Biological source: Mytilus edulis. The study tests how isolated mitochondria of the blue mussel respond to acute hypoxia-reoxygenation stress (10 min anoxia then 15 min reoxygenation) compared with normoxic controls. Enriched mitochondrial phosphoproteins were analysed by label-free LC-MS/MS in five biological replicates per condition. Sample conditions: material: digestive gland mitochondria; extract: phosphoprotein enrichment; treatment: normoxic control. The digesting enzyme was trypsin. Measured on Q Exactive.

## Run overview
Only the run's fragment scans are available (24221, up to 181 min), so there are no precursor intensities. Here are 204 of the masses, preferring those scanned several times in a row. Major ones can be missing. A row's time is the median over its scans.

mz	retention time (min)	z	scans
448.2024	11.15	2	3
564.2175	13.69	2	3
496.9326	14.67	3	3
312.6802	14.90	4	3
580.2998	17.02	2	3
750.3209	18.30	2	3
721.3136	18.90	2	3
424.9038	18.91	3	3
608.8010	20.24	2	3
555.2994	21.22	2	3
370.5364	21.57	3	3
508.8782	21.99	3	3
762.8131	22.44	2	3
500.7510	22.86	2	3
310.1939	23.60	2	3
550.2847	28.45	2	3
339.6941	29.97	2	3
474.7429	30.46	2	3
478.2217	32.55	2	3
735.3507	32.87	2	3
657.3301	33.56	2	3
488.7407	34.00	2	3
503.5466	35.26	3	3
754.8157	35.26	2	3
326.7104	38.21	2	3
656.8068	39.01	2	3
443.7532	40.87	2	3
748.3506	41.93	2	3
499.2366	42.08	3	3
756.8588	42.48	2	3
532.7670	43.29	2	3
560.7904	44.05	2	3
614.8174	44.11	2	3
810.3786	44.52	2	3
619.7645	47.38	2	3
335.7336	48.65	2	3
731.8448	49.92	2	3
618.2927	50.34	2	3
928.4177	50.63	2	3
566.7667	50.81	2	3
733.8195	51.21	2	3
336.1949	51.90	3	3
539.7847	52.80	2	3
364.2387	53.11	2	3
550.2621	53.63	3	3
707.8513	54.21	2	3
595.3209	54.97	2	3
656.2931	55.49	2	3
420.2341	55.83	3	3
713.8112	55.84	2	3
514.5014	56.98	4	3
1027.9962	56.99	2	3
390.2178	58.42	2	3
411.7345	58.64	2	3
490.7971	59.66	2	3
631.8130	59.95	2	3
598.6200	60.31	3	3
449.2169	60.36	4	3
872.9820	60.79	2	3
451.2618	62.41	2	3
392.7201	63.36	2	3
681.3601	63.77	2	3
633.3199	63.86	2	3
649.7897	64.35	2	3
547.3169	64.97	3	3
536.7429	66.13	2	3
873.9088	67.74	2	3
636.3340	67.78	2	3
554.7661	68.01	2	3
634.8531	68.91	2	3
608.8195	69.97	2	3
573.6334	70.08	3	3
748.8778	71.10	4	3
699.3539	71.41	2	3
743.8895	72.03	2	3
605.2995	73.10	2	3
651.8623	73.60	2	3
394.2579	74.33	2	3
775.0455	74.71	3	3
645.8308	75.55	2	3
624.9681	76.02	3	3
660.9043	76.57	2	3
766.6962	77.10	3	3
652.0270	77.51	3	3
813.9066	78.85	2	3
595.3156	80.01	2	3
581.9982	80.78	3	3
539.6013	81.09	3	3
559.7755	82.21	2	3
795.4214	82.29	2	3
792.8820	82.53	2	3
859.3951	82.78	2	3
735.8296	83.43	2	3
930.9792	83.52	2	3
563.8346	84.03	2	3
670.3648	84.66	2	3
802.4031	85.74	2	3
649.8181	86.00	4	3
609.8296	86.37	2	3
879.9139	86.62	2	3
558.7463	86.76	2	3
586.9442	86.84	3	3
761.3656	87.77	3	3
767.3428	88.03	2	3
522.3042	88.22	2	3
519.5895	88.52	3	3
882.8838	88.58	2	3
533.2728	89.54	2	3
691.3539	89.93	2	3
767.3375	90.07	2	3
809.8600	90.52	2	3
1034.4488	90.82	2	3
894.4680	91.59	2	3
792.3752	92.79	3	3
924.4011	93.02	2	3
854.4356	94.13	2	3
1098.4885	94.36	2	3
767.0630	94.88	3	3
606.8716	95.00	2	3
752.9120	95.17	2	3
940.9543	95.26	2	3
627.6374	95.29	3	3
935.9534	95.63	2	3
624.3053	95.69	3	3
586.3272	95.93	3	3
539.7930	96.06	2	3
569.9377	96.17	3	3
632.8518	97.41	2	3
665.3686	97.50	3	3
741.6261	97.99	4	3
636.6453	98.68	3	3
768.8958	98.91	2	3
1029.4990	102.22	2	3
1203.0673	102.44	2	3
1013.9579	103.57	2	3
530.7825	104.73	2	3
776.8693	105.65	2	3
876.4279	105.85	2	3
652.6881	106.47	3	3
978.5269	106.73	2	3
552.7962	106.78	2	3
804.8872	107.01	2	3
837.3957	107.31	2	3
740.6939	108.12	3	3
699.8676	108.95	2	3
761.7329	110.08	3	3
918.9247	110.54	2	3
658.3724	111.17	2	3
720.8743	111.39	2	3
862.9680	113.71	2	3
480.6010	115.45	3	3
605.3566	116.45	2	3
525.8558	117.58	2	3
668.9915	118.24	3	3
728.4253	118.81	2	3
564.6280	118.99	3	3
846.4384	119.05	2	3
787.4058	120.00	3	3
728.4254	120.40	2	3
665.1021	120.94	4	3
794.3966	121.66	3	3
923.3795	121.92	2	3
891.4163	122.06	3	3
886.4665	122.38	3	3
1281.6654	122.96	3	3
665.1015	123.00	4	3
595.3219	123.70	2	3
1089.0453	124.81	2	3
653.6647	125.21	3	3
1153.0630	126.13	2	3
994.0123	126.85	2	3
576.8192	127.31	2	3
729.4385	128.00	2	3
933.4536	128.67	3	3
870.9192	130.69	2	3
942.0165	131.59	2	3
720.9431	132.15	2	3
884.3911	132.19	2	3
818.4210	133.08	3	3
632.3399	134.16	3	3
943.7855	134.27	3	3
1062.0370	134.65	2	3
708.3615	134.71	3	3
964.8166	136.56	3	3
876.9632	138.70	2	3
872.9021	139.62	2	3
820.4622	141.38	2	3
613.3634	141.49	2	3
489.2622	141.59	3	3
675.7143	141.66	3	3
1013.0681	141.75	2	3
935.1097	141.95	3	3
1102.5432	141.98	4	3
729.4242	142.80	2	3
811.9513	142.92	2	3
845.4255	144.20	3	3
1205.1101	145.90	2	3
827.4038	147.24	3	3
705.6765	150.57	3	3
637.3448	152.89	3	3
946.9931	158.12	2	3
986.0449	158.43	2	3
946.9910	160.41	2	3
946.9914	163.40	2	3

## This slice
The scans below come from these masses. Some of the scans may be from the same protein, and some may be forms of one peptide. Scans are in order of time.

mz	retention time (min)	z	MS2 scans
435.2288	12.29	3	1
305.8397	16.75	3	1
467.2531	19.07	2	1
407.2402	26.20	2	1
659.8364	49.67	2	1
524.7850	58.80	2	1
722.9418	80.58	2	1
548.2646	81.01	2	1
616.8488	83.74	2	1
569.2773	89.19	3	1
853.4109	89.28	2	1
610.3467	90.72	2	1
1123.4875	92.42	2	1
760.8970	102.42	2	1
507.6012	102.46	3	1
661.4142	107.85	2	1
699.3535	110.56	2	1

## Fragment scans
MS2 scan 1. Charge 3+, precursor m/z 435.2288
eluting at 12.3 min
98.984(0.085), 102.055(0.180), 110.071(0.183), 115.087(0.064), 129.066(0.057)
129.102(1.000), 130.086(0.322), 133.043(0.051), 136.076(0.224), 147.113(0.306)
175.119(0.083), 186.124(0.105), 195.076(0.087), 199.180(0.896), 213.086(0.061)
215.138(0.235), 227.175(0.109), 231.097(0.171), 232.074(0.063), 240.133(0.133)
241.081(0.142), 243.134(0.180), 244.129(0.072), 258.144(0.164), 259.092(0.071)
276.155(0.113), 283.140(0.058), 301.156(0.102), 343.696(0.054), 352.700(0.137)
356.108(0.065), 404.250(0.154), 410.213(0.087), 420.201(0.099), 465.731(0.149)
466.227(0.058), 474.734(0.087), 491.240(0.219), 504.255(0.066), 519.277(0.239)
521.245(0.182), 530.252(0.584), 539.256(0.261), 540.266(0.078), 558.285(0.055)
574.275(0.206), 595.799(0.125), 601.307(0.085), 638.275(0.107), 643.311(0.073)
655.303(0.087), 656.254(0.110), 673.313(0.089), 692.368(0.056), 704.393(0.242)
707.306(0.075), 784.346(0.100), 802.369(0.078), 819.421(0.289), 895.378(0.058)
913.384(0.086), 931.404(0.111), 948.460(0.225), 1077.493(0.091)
Peak assignments:
147.113,y(1) +K
276.155,y(2) +E
404.250,y(3) +K
519.277,y(4) +D
704.393,y(6) +GK
352.700,y(6)^2
819.421,y(7) +N(deam)
410.213,y(7)^2
948.460,y(8) +E
474.734,y(8)^2
539.256,y(9)^2 +E
595.799,y(10)^2 +I
227.175,b(2) +LI
129.102,y(1)-H2O
130.086,y(1)-NH3
258.144,y(2)-H2O
343.696,y(6)-H2O^2
465.731,y(8)-H2O^2
530.252,y(9)-H2O^2
199.180,a(2)
186.124,int(GK)
215.138,int(IE-CO)
231.097,int(EE-CO)
241.081,int(EE-H2O)
243.134,int(IE)
244.129,int(KD)
259.092,int(EE)
102.055,imm E
Best hit: LIEEN(deam)GKDKEK
Conf.: firm, 99%

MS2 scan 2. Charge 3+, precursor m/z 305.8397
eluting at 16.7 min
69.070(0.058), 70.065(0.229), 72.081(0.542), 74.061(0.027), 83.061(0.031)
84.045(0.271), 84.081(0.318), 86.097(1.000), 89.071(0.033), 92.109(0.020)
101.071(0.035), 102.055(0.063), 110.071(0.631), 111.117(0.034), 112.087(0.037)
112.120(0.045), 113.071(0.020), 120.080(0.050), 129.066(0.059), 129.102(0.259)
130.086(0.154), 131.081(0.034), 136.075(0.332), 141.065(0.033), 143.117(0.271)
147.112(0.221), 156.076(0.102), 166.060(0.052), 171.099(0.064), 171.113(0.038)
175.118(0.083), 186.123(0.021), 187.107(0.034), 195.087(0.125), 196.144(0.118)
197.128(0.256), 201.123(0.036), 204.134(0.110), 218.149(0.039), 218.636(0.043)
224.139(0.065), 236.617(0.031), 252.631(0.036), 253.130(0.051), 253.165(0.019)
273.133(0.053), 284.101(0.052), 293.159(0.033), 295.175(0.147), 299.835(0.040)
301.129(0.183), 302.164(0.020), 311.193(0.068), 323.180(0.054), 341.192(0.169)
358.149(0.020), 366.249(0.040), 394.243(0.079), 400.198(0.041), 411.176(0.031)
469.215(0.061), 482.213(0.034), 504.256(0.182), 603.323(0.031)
Peak assignments:
147.112,y(1) +K
74.061,y(1)^2
204.134,y(2) +G
341.192,y(3) +H
171.099,y(3)^2
504.256,y(4) +Y
252.631,y(4)^2
603.323,y(5) +V
302.164,y(5)^2
129.102,y(1)-H2O
130.086,y(1)-NH3
186.123,y(2)-H2O
187.107,y(2)-NH3
323.180,y(3)-H2O
224.139,b(2)-H2O
295.175,b(3)-H2O
394.243,b(4)-H2O
101.071,a(1)
299.835,prec-H2O^3
143.117,int(AV-CO)
171.113,int(AV)
195.087,int(HG)
273.133,int(YH-CO)
301.129,int(YH)
358.149,int(YHG)
400.198,int(VYH)
72.081,imm V
84.045,imm Q-NH3
84.081,imm K-NH3
86.097,imm L/I
110.071,imm H
136.075,imm Y
Best hit: QLAVYHGK
Conf.: firm, 99%

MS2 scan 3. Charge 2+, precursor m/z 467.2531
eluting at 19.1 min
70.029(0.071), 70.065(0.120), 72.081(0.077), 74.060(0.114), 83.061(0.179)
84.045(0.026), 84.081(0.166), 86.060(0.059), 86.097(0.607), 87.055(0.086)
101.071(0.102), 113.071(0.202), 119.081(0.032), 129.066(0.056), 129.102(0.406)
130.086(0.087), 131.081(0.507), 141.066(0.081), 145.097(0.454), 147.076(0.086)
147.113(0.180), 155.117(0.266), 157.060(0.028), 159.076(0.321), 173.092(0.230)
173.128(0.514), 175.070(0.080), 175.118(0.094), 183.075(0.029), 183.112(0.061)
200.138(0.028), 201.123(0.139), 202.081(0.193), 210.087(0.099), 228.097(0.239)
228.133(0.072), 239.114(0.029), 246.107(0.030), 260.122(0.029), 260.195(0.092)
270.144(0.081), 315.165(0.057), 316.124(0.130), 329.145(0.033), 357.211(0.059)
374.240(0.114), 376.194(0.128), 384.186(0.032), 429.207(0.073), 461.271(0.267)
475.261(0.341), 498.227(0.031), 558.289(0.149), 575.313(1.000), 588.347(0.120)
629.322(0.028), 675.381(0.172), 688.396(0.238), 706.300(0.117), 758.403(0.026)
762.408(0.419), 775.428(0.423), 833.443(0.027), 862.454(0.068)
Peak assignments:
147.113,y(1) +K
260.195,y(2) +L
374.240,y(3) +N
461.271,y(4) +S
575.313,y(5) +N
688.396,y(6) +I
775.428,y(7) +S
862.454,y(8) +S
159.076,b(2) +AS
246.107,b(3) +S
129.102,y(1)-H2O
130.086,y(1)-NH3
357.211,y(3)-NH3
558.289,y(5)-NH3
758.403,y(7)-NH3
141.066,b(2)-H2O
228.097,b(3)-H2O
131.081,a(2)
147.076,int(SS-CO)
157.060,int(SS-H2O)
173.128,int(SI-CO)
175.070,int(SS)
183.112,int(SI-H2O)
200.138,int(IN-CO)
201.123,int(SI)
202.081,int(NS)
228.133,int(IN)
315.165,int(SIN)
316.124,int(NSN)
429.207,int(INSN)
84.081,imm K-NH3
86.097,imm L/I
87.055,imm N
Best hit: ASSINSNLK
Conf.: firm, 99%

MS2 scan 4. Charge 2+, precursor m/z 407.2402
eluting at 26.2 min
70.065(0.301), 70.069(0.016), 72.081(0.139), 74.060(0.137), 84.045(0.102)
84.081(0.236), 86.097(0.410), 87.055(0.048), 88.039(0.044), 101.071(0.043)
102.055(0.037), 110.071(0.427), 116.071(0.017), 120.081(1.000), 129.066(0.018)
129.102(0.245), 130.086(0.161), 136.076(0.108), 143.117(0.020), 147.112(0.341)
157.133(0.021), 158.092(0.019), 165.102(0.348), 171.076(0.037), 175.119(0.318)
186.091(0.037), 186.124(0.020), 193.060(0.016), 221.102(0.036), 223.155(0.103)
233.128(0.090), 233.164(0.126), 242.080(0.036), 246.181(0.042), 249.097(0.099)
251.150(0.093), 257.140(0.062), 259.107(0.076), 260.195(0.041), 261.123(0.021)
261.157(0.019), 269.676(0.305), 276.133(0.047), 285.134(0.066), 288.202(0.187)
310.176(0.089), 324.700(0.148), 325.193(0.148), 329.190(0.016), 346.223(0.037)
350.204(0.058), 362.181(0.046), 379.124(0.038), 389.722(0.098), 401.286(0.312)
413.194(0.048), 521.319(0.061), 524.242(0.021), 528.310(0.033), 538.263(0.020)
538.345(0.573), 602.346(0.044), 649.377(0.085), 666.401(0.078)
Peak assignments: -
Best hit: unidentified

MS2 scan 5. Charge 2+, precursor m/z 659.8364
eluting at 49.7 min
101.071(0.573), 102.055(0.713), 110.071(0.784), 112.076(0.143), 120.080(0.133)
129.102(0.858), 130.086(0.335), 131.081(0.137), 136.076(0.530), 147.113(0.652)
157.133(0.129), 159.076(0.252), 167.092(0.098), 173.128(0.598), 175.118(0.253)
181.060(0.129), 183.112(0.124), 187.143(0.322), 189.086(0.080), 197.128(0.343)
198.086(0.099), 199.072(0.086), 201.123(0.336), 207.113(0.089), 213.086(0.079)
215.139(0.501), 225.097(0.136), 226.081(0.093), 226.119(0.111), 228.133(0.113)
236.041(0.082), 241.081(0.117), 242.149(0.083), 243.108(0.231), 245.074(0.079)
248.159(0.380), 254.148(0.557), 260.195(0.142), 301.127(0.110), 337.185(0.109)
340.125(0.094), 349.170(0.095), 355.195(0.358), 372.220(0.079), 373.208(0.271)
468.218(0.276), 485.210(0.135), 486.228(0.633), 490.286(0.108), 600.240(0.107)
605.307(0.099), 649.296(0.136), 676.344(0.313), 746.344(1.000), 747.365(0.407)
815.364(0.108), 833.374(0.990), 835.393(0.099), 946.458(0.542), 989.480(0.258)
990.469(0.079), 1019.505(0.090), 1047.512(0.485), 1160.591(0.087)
Peak assignments:
147.113,y(1) +K
349.170,y(3) +SD
486.228,y(4) +H
649.296,y(5) +Y
746.344,y(6) +P
833.374,y(7) +S
946.458,y(8) +L
1047.512,y(9) +T
1160.591,y(10) +L
159.076,b(2) +GT
373.208,b(4) +LT
129.102,y(1)-H2O
130.086,y(1)-NH3
468.218,y(4)-H2O
815.364,y(7)-H2O
254.148,b(3)-H2O
355.195,b(4)-H2O
131.081,a(2)
173.128,int(LS-CO)
183.112,int(LS-H2O)
187.143,int(TL-CO)
197.128,int(TL-H2O)
201.123,int(LS)
215.139,int(TL)
225.097,int(HS)
301.127,int(YH)
340.125,int(HSD)
485.210,int(SPYH)
600.240,int(PYHSD)
110.071,imm H
136.076,imm Y
Best hit: GTLTLSPYHSDK
Conf.: firm, 99%

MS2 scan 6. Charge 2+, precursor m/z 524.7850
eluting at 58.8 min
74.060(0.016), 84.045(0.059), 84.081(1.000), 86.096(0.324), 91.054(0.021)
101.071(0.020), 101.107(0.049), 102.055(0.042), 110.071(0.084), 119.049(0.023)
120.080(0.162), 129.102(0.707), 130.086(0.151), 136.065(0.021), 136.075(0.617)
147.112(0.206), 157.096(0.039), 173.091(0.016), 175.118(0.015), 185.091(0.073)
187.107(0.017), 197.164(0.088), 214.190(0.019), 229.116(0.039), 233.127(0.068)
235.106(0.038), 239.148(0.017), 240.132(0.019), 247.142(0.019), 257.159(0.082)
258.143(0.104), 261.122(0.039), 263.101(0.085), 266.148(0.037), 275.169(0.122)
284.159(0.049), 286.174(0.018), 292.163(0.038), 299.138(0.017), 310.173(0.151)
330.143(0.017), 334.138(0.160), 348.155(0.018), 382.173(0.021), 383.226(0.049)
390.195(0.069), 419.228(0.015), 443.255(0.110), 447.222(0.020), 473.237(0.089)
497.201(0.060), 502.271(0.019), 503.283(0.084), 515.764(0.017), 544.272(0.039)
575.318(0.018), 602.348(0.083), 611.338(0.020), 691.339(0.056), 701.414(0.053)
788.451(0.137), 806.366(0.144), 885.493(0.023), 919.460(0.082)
Peak assignments:
147.112,y(1) +K
275.169,y(2) +Q
390.195,y(3) +D
503.283,y(4) +I
602.348,y(5) +V
701.414,y(6) +V
788.451,y(7) +S
885.493,y(8) +P
443.255,y(8)^2
261.122,b(2) +YP
348.155,b(3) +S
447.222,b(4) +V
129.102,y(1)-H2O
130.086,y(1)-NH3
257.159,y(2)-H2O
258.143,y(2)-NH3
330.143,b(3)-H2O
233.127,a(2)
419.228,a(4)
266.148,int(PSV-H2O)
284.159,int(PSV)
286.174,int(SVV)
383.226,int(PSVV)
611.338,int(PSVVID)
84.045,imm Q-NH3
84.081,imm K-NH3
86.096,imm L/I
101.071,imm Q
101.107,imm K
136.075,imm Y
Best hit: YPSVVIDQK
Conf.: firm, 99%

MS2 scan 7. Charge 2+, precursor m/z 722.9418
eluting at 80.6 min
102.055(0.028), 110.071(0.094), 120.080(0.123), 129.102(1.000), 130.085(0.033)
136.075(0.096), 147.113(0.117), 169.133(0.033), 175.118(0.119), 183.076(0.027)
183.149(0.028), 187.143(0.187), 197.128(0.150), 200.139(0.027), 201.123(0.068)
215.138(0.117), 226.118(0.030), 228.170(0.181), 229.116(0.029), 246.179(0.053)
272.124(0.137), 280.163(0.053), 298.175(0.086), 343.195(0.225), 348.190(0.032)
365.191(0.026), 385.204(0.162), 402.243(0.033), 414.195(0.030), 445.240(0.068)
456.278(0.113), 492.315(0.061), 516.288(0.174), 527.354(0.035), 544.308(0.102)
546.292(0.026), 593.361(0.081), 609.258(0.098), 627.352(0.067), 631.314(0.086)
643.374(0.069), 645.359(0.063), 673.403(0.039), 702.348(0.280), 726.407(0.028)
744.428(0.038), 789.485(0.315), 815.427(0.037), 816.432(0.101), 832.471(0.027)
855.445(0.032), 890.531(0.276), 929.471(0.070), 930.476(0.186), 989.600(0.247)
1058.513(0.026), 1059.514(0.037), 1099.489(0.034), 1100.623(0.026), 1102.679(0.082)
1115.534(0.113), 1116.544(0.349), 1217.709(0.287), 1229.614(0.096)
Peak assignments:
147.113,y(1) +K
246.179,y(2) +V
492.315,y(4) +FV
593.361,y(5) +T
789.485,y(7) +PV
890.531,y(8) +T
989.600,y(9) +V
1102.679,y(10) +I
1217.709,y(11) +D
673.403,y(12)^2 +K
228.170,b(2) +VK
343.195,b(3) +D
456.278,b(4) +I
1100.623,b(10)
129.102,y(1)-H2O
130.085,y(1)-NH3
280.163,int(VTP-H2O)
298.175,int(VTP)
348.190,int(VTF)
445.240,int(PVTF)
544.308,int(PVTFV)
643.374,int(PVTFVV)
120.080,imm F
Best hit: VKDIVTPVTFVVK
Conf.: firm, 99%
Likely interfering peptide: LTLGENIADNGGIR (2+, m/z 721.88): y(1) 175.118, b(2) 215.138, y(4) 402.243, y(5) 516.288, y(6) 631.314, y(7) 702.348, y(8) 815.427, y(9) 929.471, y(10) 1058.513, y(11) 1115.534

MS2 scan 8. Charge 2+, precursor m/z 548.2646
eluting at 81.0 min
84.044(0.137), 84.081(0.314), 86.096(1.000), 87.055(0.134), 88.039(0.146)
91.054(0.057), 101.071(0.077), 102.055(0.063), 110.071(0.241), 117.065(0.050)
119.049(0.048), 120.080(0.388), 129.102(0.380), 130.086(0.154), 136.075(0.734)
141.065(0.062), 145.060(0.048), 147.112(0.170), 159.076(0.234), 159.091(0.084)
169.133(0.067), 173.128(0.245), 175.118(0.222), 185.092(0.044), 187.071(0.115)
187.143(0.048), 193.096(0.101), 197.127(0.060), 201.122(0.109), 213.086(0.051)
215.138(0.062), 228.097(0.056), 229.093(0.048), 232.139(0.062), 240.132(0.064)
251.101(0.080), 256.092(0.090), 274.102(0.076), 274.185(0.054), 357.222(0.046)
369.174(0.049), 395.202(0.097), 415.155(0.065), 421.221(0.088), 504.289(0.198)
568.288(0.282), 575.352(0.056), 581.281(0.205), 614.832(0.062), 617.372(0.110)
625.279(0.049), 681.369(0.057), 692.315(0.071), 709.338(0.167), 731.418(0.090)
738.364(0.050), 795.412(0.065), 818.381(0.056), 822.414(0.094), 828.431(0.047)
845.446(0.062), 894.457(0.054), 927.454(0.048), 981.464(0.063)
Peak assignments:
175.118,y(1) +R
274.185,y(2) +V
421.221,y(3) +M(ox)
568.288,y(4) +F
681.369,y(5) +L
795.412,y(6) +N
187.071,b(2) +DA
415.155,b(4) +NN
357.222,y(3)-CH4SO
504.289,y(4)-CH4SO
617.372,y(5)-CH4SO
731.418,y(6)-CH4SO
88.039,a(1)
159.076,a(2)
86.096,imm L/I
87.055,imm N
120.080,imm F
Best hit: DANNLFM(ox)VR
Conf.: firm, 99%

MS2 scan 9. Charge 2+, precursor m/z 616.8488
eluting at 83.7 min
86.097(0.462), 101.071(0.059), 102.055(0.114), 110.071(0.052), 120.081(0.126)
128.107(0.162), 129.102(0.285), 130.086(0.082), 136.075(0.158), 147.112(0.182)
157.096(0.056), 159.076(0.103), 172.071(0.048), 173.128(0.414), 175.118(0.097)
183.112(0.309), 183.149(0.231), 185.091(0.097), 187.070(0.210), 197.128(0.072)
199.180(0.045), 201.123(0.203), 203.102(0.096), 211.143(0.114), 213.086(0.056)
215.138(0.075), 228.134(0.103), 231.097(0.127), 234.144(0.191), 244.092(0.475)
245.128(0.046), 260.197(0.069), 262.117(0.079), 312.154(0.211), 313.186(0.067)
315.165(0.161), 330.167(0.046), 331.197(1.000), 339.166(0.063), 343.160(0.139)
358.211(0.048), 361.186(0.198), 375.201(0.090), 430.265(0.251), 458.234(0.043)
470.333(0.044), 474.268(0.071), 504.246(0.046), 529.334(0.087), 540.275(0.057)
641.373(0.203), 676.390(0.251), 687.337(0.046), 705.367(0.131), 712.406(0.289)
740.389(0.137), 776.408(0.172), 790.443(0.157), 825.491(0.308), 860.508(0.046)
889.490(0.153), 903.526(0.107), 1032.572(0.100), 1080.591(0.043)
Peak assignments:
147.112,y(1) +K
234.144,y(2) +S
331.197,y(3) +P
430.265,y(4) +V
529.334,y(5) +V
790.443,y(7) +NF
903.526,y(8) +L
1032.572,y(9) +E
201.123,b(2) +VT
330.167,b(3) +E
129.102,y(1)-H2O
130.086,y(1)-NH3
313.186,y(3)-H2O
183.112,b(2)-H2O
312.154,b(3)-H2O
687.337,b(6)-NH3
173.128,a(2)
157.096,int(PS-CO)
185.091,int(PS)
197.128,int(VP)
203.102,int(TE-CO)
213.086,int(TE-H2O)
228.134,int(LN)
231.097,int(TE)
262.117,int(NF)
361.186,int(NFV)
375.201,int(LNF)
474.268,int(LNFV)
504.246,int(ELNF)
86.097,imm L/I
102.055,imm E
120.081,imm F
Best hit: VTELNFVVPSK
Conf.: firm, 99%

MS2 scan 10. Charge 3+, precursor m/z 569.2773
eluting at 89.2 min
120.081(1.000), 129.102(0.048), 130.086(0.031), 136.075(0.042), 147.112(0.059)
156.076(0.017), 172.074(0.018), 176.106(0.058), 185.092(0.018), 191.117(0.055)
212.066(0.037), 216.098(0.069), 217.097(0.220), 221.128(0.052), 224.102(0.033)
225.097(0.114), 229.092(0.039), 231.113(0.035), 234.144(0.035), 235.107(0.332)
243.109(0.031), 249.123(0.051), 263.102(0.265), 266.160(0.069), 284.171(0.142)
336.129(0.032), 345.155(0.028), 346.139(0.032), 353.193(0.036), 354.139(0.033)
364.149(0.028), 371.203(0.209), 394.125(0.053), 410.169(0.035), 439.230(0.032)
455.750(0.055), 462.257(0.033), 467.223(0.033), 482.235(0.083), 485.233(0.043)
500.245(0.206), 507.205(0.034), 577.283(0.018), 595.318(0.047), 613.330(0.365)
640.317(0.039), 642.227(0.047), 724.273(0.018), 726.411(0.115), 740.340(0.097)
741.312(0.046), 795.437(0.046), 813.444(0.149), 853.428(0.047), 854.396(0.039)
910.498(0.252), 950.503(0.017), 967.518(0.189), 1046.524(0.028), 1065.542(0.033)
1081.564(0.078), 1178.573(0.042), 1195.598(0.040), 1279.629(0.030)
Peak assignments:
147.112,y(1) +K
284.171,y(2) +H
371.203,y(3) +S
500.245,y(4) +E
613.330,y(5) +L
726.411,y(6) +I
813.444,y(7) +S
910.498,y(8) +P
455.750,y(8)^2
967.518,y(9) +G
1081.564,y(10) +N
1195.598,y(11) +N
263.102,b(2) +FD
410.169,b(3) +F
129.102,y(1)-H2O
130.086,y(1)-NH3
266.160,y(2)-H2O
353.193,y(3)-H2O
482.235,y(4)-H2O
595.318,y(5)-H2O
795.437,y(7)-H2O
1178.573,y(11)-NH3
1279.629,y(12)-NH3
640.317,y(12)-NH3^2
235.107,a(2)
185.092,int(PS)
216.098,int(TN)
221.128,int(FT-CO)
225.097,int(SH)
229.092,int(NN)
231.113,int(FT-H2O)
249.123,int(FT)
336.129,int(ESH-H2O)
346.139,int(DFT-H2O)
354.139,int(ESH)
364.149,int(DFT)
467.223,int(LESH)
120.081,imm F
Best hit: FDFTNNGPSILESHK
Conf.: firm, 99%
Likely interfering peptide: DNGM(ox)HAVIIYDDLSK (3+, m/z 569.61): y(2) 234.144, y(4) 462.257, y(5) 577.283, b(6) 642.227, y(6) 740.340, y(7) 853.428

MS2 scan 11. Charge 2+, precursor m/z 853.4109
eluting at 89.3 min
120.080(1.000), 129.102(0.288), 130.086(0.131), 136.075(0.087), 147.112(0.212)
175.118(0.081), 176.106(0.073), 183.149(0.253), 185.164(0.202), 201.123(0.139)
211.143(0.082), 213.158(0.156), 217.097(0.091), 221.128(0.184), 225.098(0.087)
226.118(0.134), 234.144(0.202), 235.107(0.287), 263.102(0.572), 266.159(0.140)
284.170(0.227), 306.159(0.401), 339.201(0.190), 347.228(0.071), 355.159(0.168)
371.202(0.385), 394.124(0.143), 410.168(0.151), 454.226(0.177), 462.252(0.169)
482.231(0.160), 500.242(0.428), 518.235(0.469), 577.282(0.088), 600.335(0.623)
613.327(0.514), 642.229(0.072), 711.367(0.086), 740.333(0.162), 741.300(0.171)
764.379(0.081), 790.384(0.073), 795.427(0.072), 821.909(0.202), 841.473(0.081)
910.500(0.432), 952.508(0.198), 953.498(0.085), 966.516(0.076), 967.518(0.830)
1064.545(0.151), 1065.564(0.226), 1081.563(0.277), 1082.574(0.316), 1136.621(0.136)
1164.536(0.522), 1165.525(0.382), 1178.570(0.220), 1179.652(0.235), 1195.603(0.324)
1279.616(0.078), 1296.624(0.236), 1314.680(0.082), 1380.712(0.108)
The same neutral mass as scan 10, in a different charge state and at about the same time. Recurring here: scan 10's y(2), y(3), y(4), y(5), y(8), y(9), y(10) and y(11).
Peak assignments:
147.112,y(1) +K
284.170,y(2) +H
371.202,y(3) +S
500.242,y(4) +E
613.327,y(5) +L
910.500,y(8) +PSI
967.518,y(9) +G
1081.563,y(10) +N
1195.603,y(11) +N
263.102,b(2) +FD
410.168,b(3) +F
129.102,y(1)-H2O
130.086,y(1)-NH3
266.159,y(2)-H2O
482.231,y(4)-H2O
795.427,y(7)-H2O
1178.570,y(11)-NH3
1279.616,y(12)-NH3
235.107,a(2)
201.123,int(SI)
225.098,int(SH)
120.080,imm F
1082.574,y(10) 13C
Best hit: FDFTNNGPSILESHK
Conf.: firm, 99%
Likely interfering peptide: DNGM(ox)HAVIIYDDLSK (2+, m/z 853.90): y(2) 234.144, y(3) 347.228, y(4) 462.252, y(5) 577.282, b(6) 642.229, b(7) 741.300, y(8) 966.516, y(10) 1136.621

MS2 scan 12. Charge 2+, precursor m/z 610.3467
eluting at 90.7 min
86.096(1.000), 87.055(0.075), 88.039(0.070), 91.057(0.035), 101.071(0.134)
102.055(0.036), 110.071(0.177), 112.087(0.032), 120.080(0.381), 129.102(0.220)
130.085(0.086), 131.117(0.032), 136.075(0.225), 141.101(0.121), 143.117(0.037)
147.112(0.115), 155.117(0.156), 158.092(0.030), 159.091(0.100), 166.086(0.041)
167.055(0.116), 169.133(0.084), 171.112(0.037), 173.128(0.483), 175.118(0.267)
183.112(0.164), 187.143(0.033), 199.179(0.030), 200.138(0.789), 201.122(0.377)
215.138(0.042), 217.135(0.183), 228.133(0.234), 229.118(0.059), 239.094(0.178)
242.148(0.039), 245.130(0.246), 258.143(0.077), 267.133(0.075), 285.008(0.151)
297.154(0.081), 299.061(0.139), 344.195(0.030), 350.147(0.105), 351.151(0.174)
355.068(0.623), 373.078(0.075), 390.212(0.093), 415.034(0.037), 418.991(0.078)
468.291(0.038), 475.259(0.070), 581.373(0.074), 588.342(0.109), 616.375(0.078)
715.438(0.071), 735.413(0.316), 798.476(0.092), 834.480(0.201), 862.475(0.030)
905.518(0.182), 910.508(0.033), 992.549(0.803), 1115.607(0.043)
Peak assignments:
175.118,y(1) +R
475.259,y(4) +NVS
588.342,y(5) +L
735.413,y(6) +F
834.480,y(7) +V
905.518,y(8) +A
992.549,y(9) +S
228.133,b(2) +NI
158.092,y(1)-NH3
344.195,y(3)-NH3
297.154,b(3)-H2O
87.055,a(1)
200.138,a(2)
143.117,int(AV-CO)
171.112,int(AV)
173.128,int(IS-CO)
183.112,int(IS-H2O)
201.122,int(IS)
258.143,int(SAV)
86.096,imm L/I
112.087,imm R-NH3
120.080,imm F
Best hit: NISAVFLNVSR
Conf.: good, 90%

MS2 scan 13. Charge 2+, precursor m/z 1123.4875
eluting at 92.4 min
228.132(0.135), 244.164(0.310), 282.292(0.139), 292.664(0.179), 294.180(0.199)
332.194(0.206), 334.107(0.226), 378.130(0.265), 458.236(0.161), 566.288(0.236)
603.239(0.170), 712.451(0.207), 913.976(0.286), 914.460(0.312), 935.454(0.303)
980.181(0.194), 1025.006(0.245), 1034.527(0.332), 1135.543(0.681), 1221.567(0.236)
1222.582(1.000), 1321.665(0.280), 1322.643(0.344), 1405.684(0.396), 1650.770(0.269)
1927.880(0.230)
Peak assignments: -
Best hit: no reliable match

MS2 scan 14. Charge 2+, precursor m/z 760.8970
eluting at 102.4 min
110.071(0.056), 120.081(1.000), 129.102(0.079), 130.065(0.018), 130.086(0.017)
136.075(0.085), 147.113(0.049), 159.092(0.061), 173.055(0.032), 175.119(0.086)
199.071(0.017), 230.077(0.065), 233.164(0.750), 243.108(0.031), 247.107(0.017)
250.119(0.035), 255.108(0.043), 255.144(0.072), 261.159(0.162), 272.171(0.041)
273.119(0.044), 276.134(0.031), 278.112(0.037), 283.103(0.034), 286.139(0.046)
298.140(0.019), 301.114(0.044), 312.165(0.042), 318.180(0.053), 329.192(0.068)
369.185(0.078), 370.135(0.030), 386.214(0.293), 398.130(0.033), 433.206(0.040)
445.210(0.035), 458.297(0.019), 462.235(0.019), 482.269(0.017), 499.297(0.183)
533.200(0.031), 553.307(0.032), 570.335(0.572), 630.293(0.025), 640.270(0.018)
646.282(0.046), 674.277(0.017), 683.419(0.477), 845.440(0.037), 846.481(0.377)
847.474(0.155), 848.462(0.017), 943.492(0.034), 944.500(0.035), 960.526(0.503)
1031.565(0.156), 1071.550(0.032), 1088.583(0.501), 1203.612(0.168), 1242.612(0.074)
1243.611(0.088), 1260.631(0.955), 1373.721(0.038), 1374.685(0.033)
Peak assignments:
175.119,y(1) +R
272.171,y(2) +P
329.192,y(3) +G
386.214,y(4) +G
499.297,y(5) +L
570.335,y(6) +A
683.419,y(7) +I
846.481,y(8) +Y
960.526,y(9) +N
1031.565,y(10) +A
1088.583,y(11) +G
1203.612,y(12) +D
1260.631,y(13) +G
1373.721,y(14) +L
261.159,b(2) +FL
318.180,b(3) +G
433.206,b(4) +D
255.144,y(2)-NH3
312.165,y(3)-NH3
369.185,y(4)-NH3
482.269,y(5)-NH3
553.307,y(6)-NH3
943.492,y(9)-NH3
1071.550,y(11)-NH3
1242.612,y(13)-H2O
1243.611,y(13)-NH3
233.164,a(2)
173.055,int(GD)
230.077,int(GDG)
243.108,int(GAN)
250.119,int(NY-CO)
278.112,int(NY)
286.139,int(LGD)
301.114,int(GDGA)
462.235,int(ANYI)
120.081,imm F
136.075,imm Y
944.500,y(9)-NH3 13C
Best hit: FLGDGANYIALGGPR
Conf.: firm, 99%

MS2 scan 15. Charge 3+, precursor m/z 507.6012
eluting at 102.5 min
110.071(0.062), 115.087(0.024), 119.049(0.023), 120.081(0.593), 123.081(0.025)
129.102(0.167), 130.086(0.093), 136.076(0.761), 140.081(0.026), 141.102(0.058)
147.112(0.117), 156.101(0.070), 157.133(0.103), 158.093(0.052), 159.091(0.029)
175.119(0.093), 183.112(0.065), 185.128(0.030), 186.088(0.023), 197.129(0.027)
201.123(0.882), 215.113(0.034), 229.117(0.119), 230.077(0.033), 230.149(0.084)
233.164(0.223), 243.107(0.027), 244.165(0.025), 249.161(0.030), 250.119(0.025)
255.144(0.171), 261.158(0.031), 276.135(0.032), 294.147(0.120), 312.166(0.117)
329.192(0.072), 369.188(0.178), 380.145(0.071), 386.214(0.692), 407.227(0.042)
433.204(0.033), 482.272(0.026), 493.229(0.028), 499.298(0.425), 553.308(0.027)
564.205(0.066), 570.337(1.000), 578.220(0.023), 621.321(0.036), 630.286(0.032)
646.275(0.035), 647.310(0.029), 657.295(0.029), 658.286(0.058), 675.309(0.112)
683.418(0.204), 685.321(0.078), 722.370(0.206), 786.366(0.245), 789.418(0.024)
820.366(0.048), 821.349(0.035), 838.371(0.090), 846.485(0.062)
The same neutral mass as scan 14, at another charge and at about the same time. Shared peaks include that scan's b(4), y(1), y(3), y(4), y(5), y(6), y(7) and y(8).
Peak assignments:
175.119,y(1) +R
329.192,y(3) +GP
386.214,y(4) +G
499.298,y(5) +L
570.337,y(6) +A
683.418,y(7) +I
846.485,y(8) +Y
261.158,b(2) +FL
433.204,b(4) +GD
675.309,b(7) +GAN
838.371,b(8) +Y
158.093,y(1)-NH3
255.144,y(2)-NH3
312.166,y(3)-NH3
369.188,y(4)-NH3
482.272,y(5)-NH3
553.308,y(6)-NH3
657.295,b(7)-H2O
658.286,b(7)-NH3
820.366,b(8)-H2O
821.349,b(8)-NH3
233.164,a(2)
647.310,a(7)
157.133,int(IA-CO)
185.128,int(IA)
186.088,int(AN)
230.077,int(GDG)
243.107,int(GAN)
120.081,imm F
136.076,imm Y
Best hit: FLGDGANYIALGGPR
Conf.: firm, 99%

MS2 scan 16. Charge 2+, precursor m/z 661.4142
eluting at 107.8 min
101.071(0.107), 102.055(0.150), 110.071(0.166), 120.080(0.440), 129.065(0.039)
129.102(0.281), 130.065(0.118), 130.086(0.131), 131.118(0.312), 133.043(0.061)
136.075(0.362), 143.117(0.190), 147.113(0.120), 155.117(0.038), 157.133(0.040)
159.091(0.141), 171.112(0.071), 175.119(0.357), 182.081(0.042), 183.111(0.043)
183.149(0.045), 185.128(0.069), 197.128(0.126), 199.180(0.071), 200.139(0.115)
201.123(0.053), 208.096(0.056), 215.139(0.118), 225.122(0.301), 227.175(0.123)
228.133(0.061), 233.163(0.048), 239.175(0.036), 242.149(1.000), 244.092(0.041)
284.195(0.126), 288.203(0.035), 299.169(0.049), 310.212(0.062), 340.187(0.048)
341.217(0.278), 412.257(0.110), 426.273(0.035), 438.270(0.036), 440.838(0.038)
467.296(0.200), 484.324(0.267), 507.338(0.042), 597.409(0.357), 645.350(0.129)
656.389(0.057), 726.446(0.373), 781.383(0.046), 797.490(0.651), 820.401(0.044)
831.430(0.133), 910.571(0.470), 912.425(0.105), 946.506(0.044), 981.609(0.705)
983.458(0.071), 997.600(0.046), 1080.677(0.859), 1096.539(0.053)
Peak assignments:
175.119,y(1) +R
288.203,y(2) +I
484.324,y(4) +PV
597.409,y(5) +I
726.446,y(6) +E
797.490,y(7) +A
910.571,y(8) +L
981.609,y(9) +A
1080.677,y(10) +V
242.149,b(2) +LQ
341.217,b(3) +V
412.257,b(4) +A
467.296,y(4)-NH3
225.122,b(2)-NH3
143.117,int(VA-CO)
157.133,int(AL-CO)
171.112,int(VA)
185.128,int(AL)
197.128,int(PV)
200.139,int(QV-CO)
228.133,int(QV)
284.195,int(VAL)
299.169,int(QVA)
310.212,int(IPV)
340.187,int(EIP)
101.071,imm Q
102.055,imm E
Best hit: LQVALAEIPVIR
Conf.: firm, 99%

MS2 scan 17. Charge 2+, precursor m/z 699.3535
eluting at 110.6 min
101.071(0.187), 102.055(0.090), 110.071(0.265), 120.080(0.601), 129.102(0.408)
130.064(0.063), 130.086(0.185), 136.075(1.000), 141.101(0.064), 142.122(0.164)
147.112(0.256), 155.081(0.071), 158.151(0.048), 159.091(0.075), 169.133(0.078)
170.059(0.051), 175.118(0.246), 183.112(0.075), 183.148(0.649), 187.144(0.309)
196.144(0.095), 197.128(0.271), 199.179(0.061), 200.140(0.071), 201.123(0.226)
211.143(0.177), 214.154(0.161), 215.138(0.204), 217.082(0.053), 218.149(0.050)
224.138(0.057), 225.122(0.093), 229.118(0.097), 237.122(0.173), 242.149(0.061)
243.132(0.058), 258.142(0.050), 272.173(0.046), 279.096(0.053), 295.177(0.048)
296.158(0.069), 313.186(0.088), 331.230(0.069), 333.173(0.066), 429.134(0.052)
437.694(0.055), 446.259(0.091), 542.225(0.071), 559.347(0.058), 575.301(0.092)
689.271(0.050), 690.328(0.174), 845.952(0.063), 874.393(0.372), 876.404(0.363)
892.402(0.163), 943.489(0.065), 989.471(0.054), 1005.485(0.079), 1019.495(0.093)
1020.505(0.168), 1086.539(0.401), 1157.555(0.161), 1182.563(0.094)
Peak assignments:
147.112,y(1) +K
218.149,y(2) +A
331.230,y(3) +L
559.347,y(5) +DI
1019.495,y(9)
1182.563,y(10) +Y
215.138,b(2) +LT
129.102,y(1)-H2O
130.086,y(1)-NH3
200.140,y(2)-H2O
201.123,y(2)-NH3
197.128,b(2)-H2O
187.144,a(2)
136.075,imm Y
1020.505,y(9) 13C
Best hit: LTYDMDVDILAK picked at isotope +1
Conf.: firm, 99%

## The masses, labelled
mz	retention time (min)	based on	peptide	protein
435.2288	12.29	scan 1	LIEEN(deam)GKDKEK	Uncharacterized protein (A0A8S3PP26)
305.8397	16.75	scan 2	QLAVYHGK	26S proteasome non-ATPase regulatory subunit 2 (A0A8S3T0I4)
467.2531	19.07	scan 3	ASSINSNLK	Uncharacterized protein (A0A8S3PP26)
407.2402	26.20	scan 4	no label	-
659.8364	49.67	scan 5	GTLTLSPYHSDK	26S proteasome non-ATPase regulatory subunit 2 (A0A8S3T0I4)
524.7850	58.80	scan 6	YPSVVIDQK	Uncharacterized protein (A0A8S3PP26)
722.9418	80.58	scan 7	VKDIVTPVTFVVK	Uncharacterized protein (A0A8S3PP26)
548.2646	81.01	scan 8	DANNLFM(ox)VR	26S proteasome non-ATPase regulatory subunit 2 (A0A8S3T0I4)
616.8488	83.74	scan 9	VTELNFVVPSK	Uncharacterized protein (A0A8S3PP26)
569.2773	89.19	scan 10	FDFTNNGPSILESHK	Uncharacterized protein (A0A8S3PP26)
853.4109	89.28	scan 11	FDFTNNGPSILESHK	Uncharacterized protein (A0A8S3PP26)
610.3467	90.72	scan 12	NISAVFLNVSR	GTP-binding protein 6 (A0A8S3S661)
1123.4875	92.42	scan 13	no label	-
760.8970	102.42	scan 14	FLGDGANYIALGGPR	Uncharacterized protein (A0A8S3PP26)
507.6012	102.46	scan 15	FLGDGANYIALGGPR	Uncharacterized protein (A0A8S3PP26)
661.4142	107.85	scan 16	LQVALAEIPVIR	GTP-binding protein 6 (A0A8S3S661)
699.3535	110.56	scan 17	LTYDMDVDILAK picked at isotope +1	Uncharacterized protein (A0A8S3PP26)

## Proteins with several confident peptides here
- Scans 1, 3, 6, 7, 9, 10, 11, 14, 15 and 17: 8 peptides of Uncharacterized protein (MEDL_39, A0A8S3PP26). These scans cover residues 78-92, 251-259, 399-411, 636-650, 660-668, 673-683, 752-763 and 853-863 of its 898 residues.
- Scans 2, 5 and 8: 3 peptides of 26S proteasome non-ATPase regulatory subunit 2 (MEDL_37370, A0A8S3T0I4). These scans cover residues 756-772 and 783-794 of its 917 residues.
- Scans 12 and 16: 2 peptides of GTP-binding protein 6 (MEDL_26414, A0A8S3S661). These scans cover residues 265-275 and 314-325 of its 621 residues.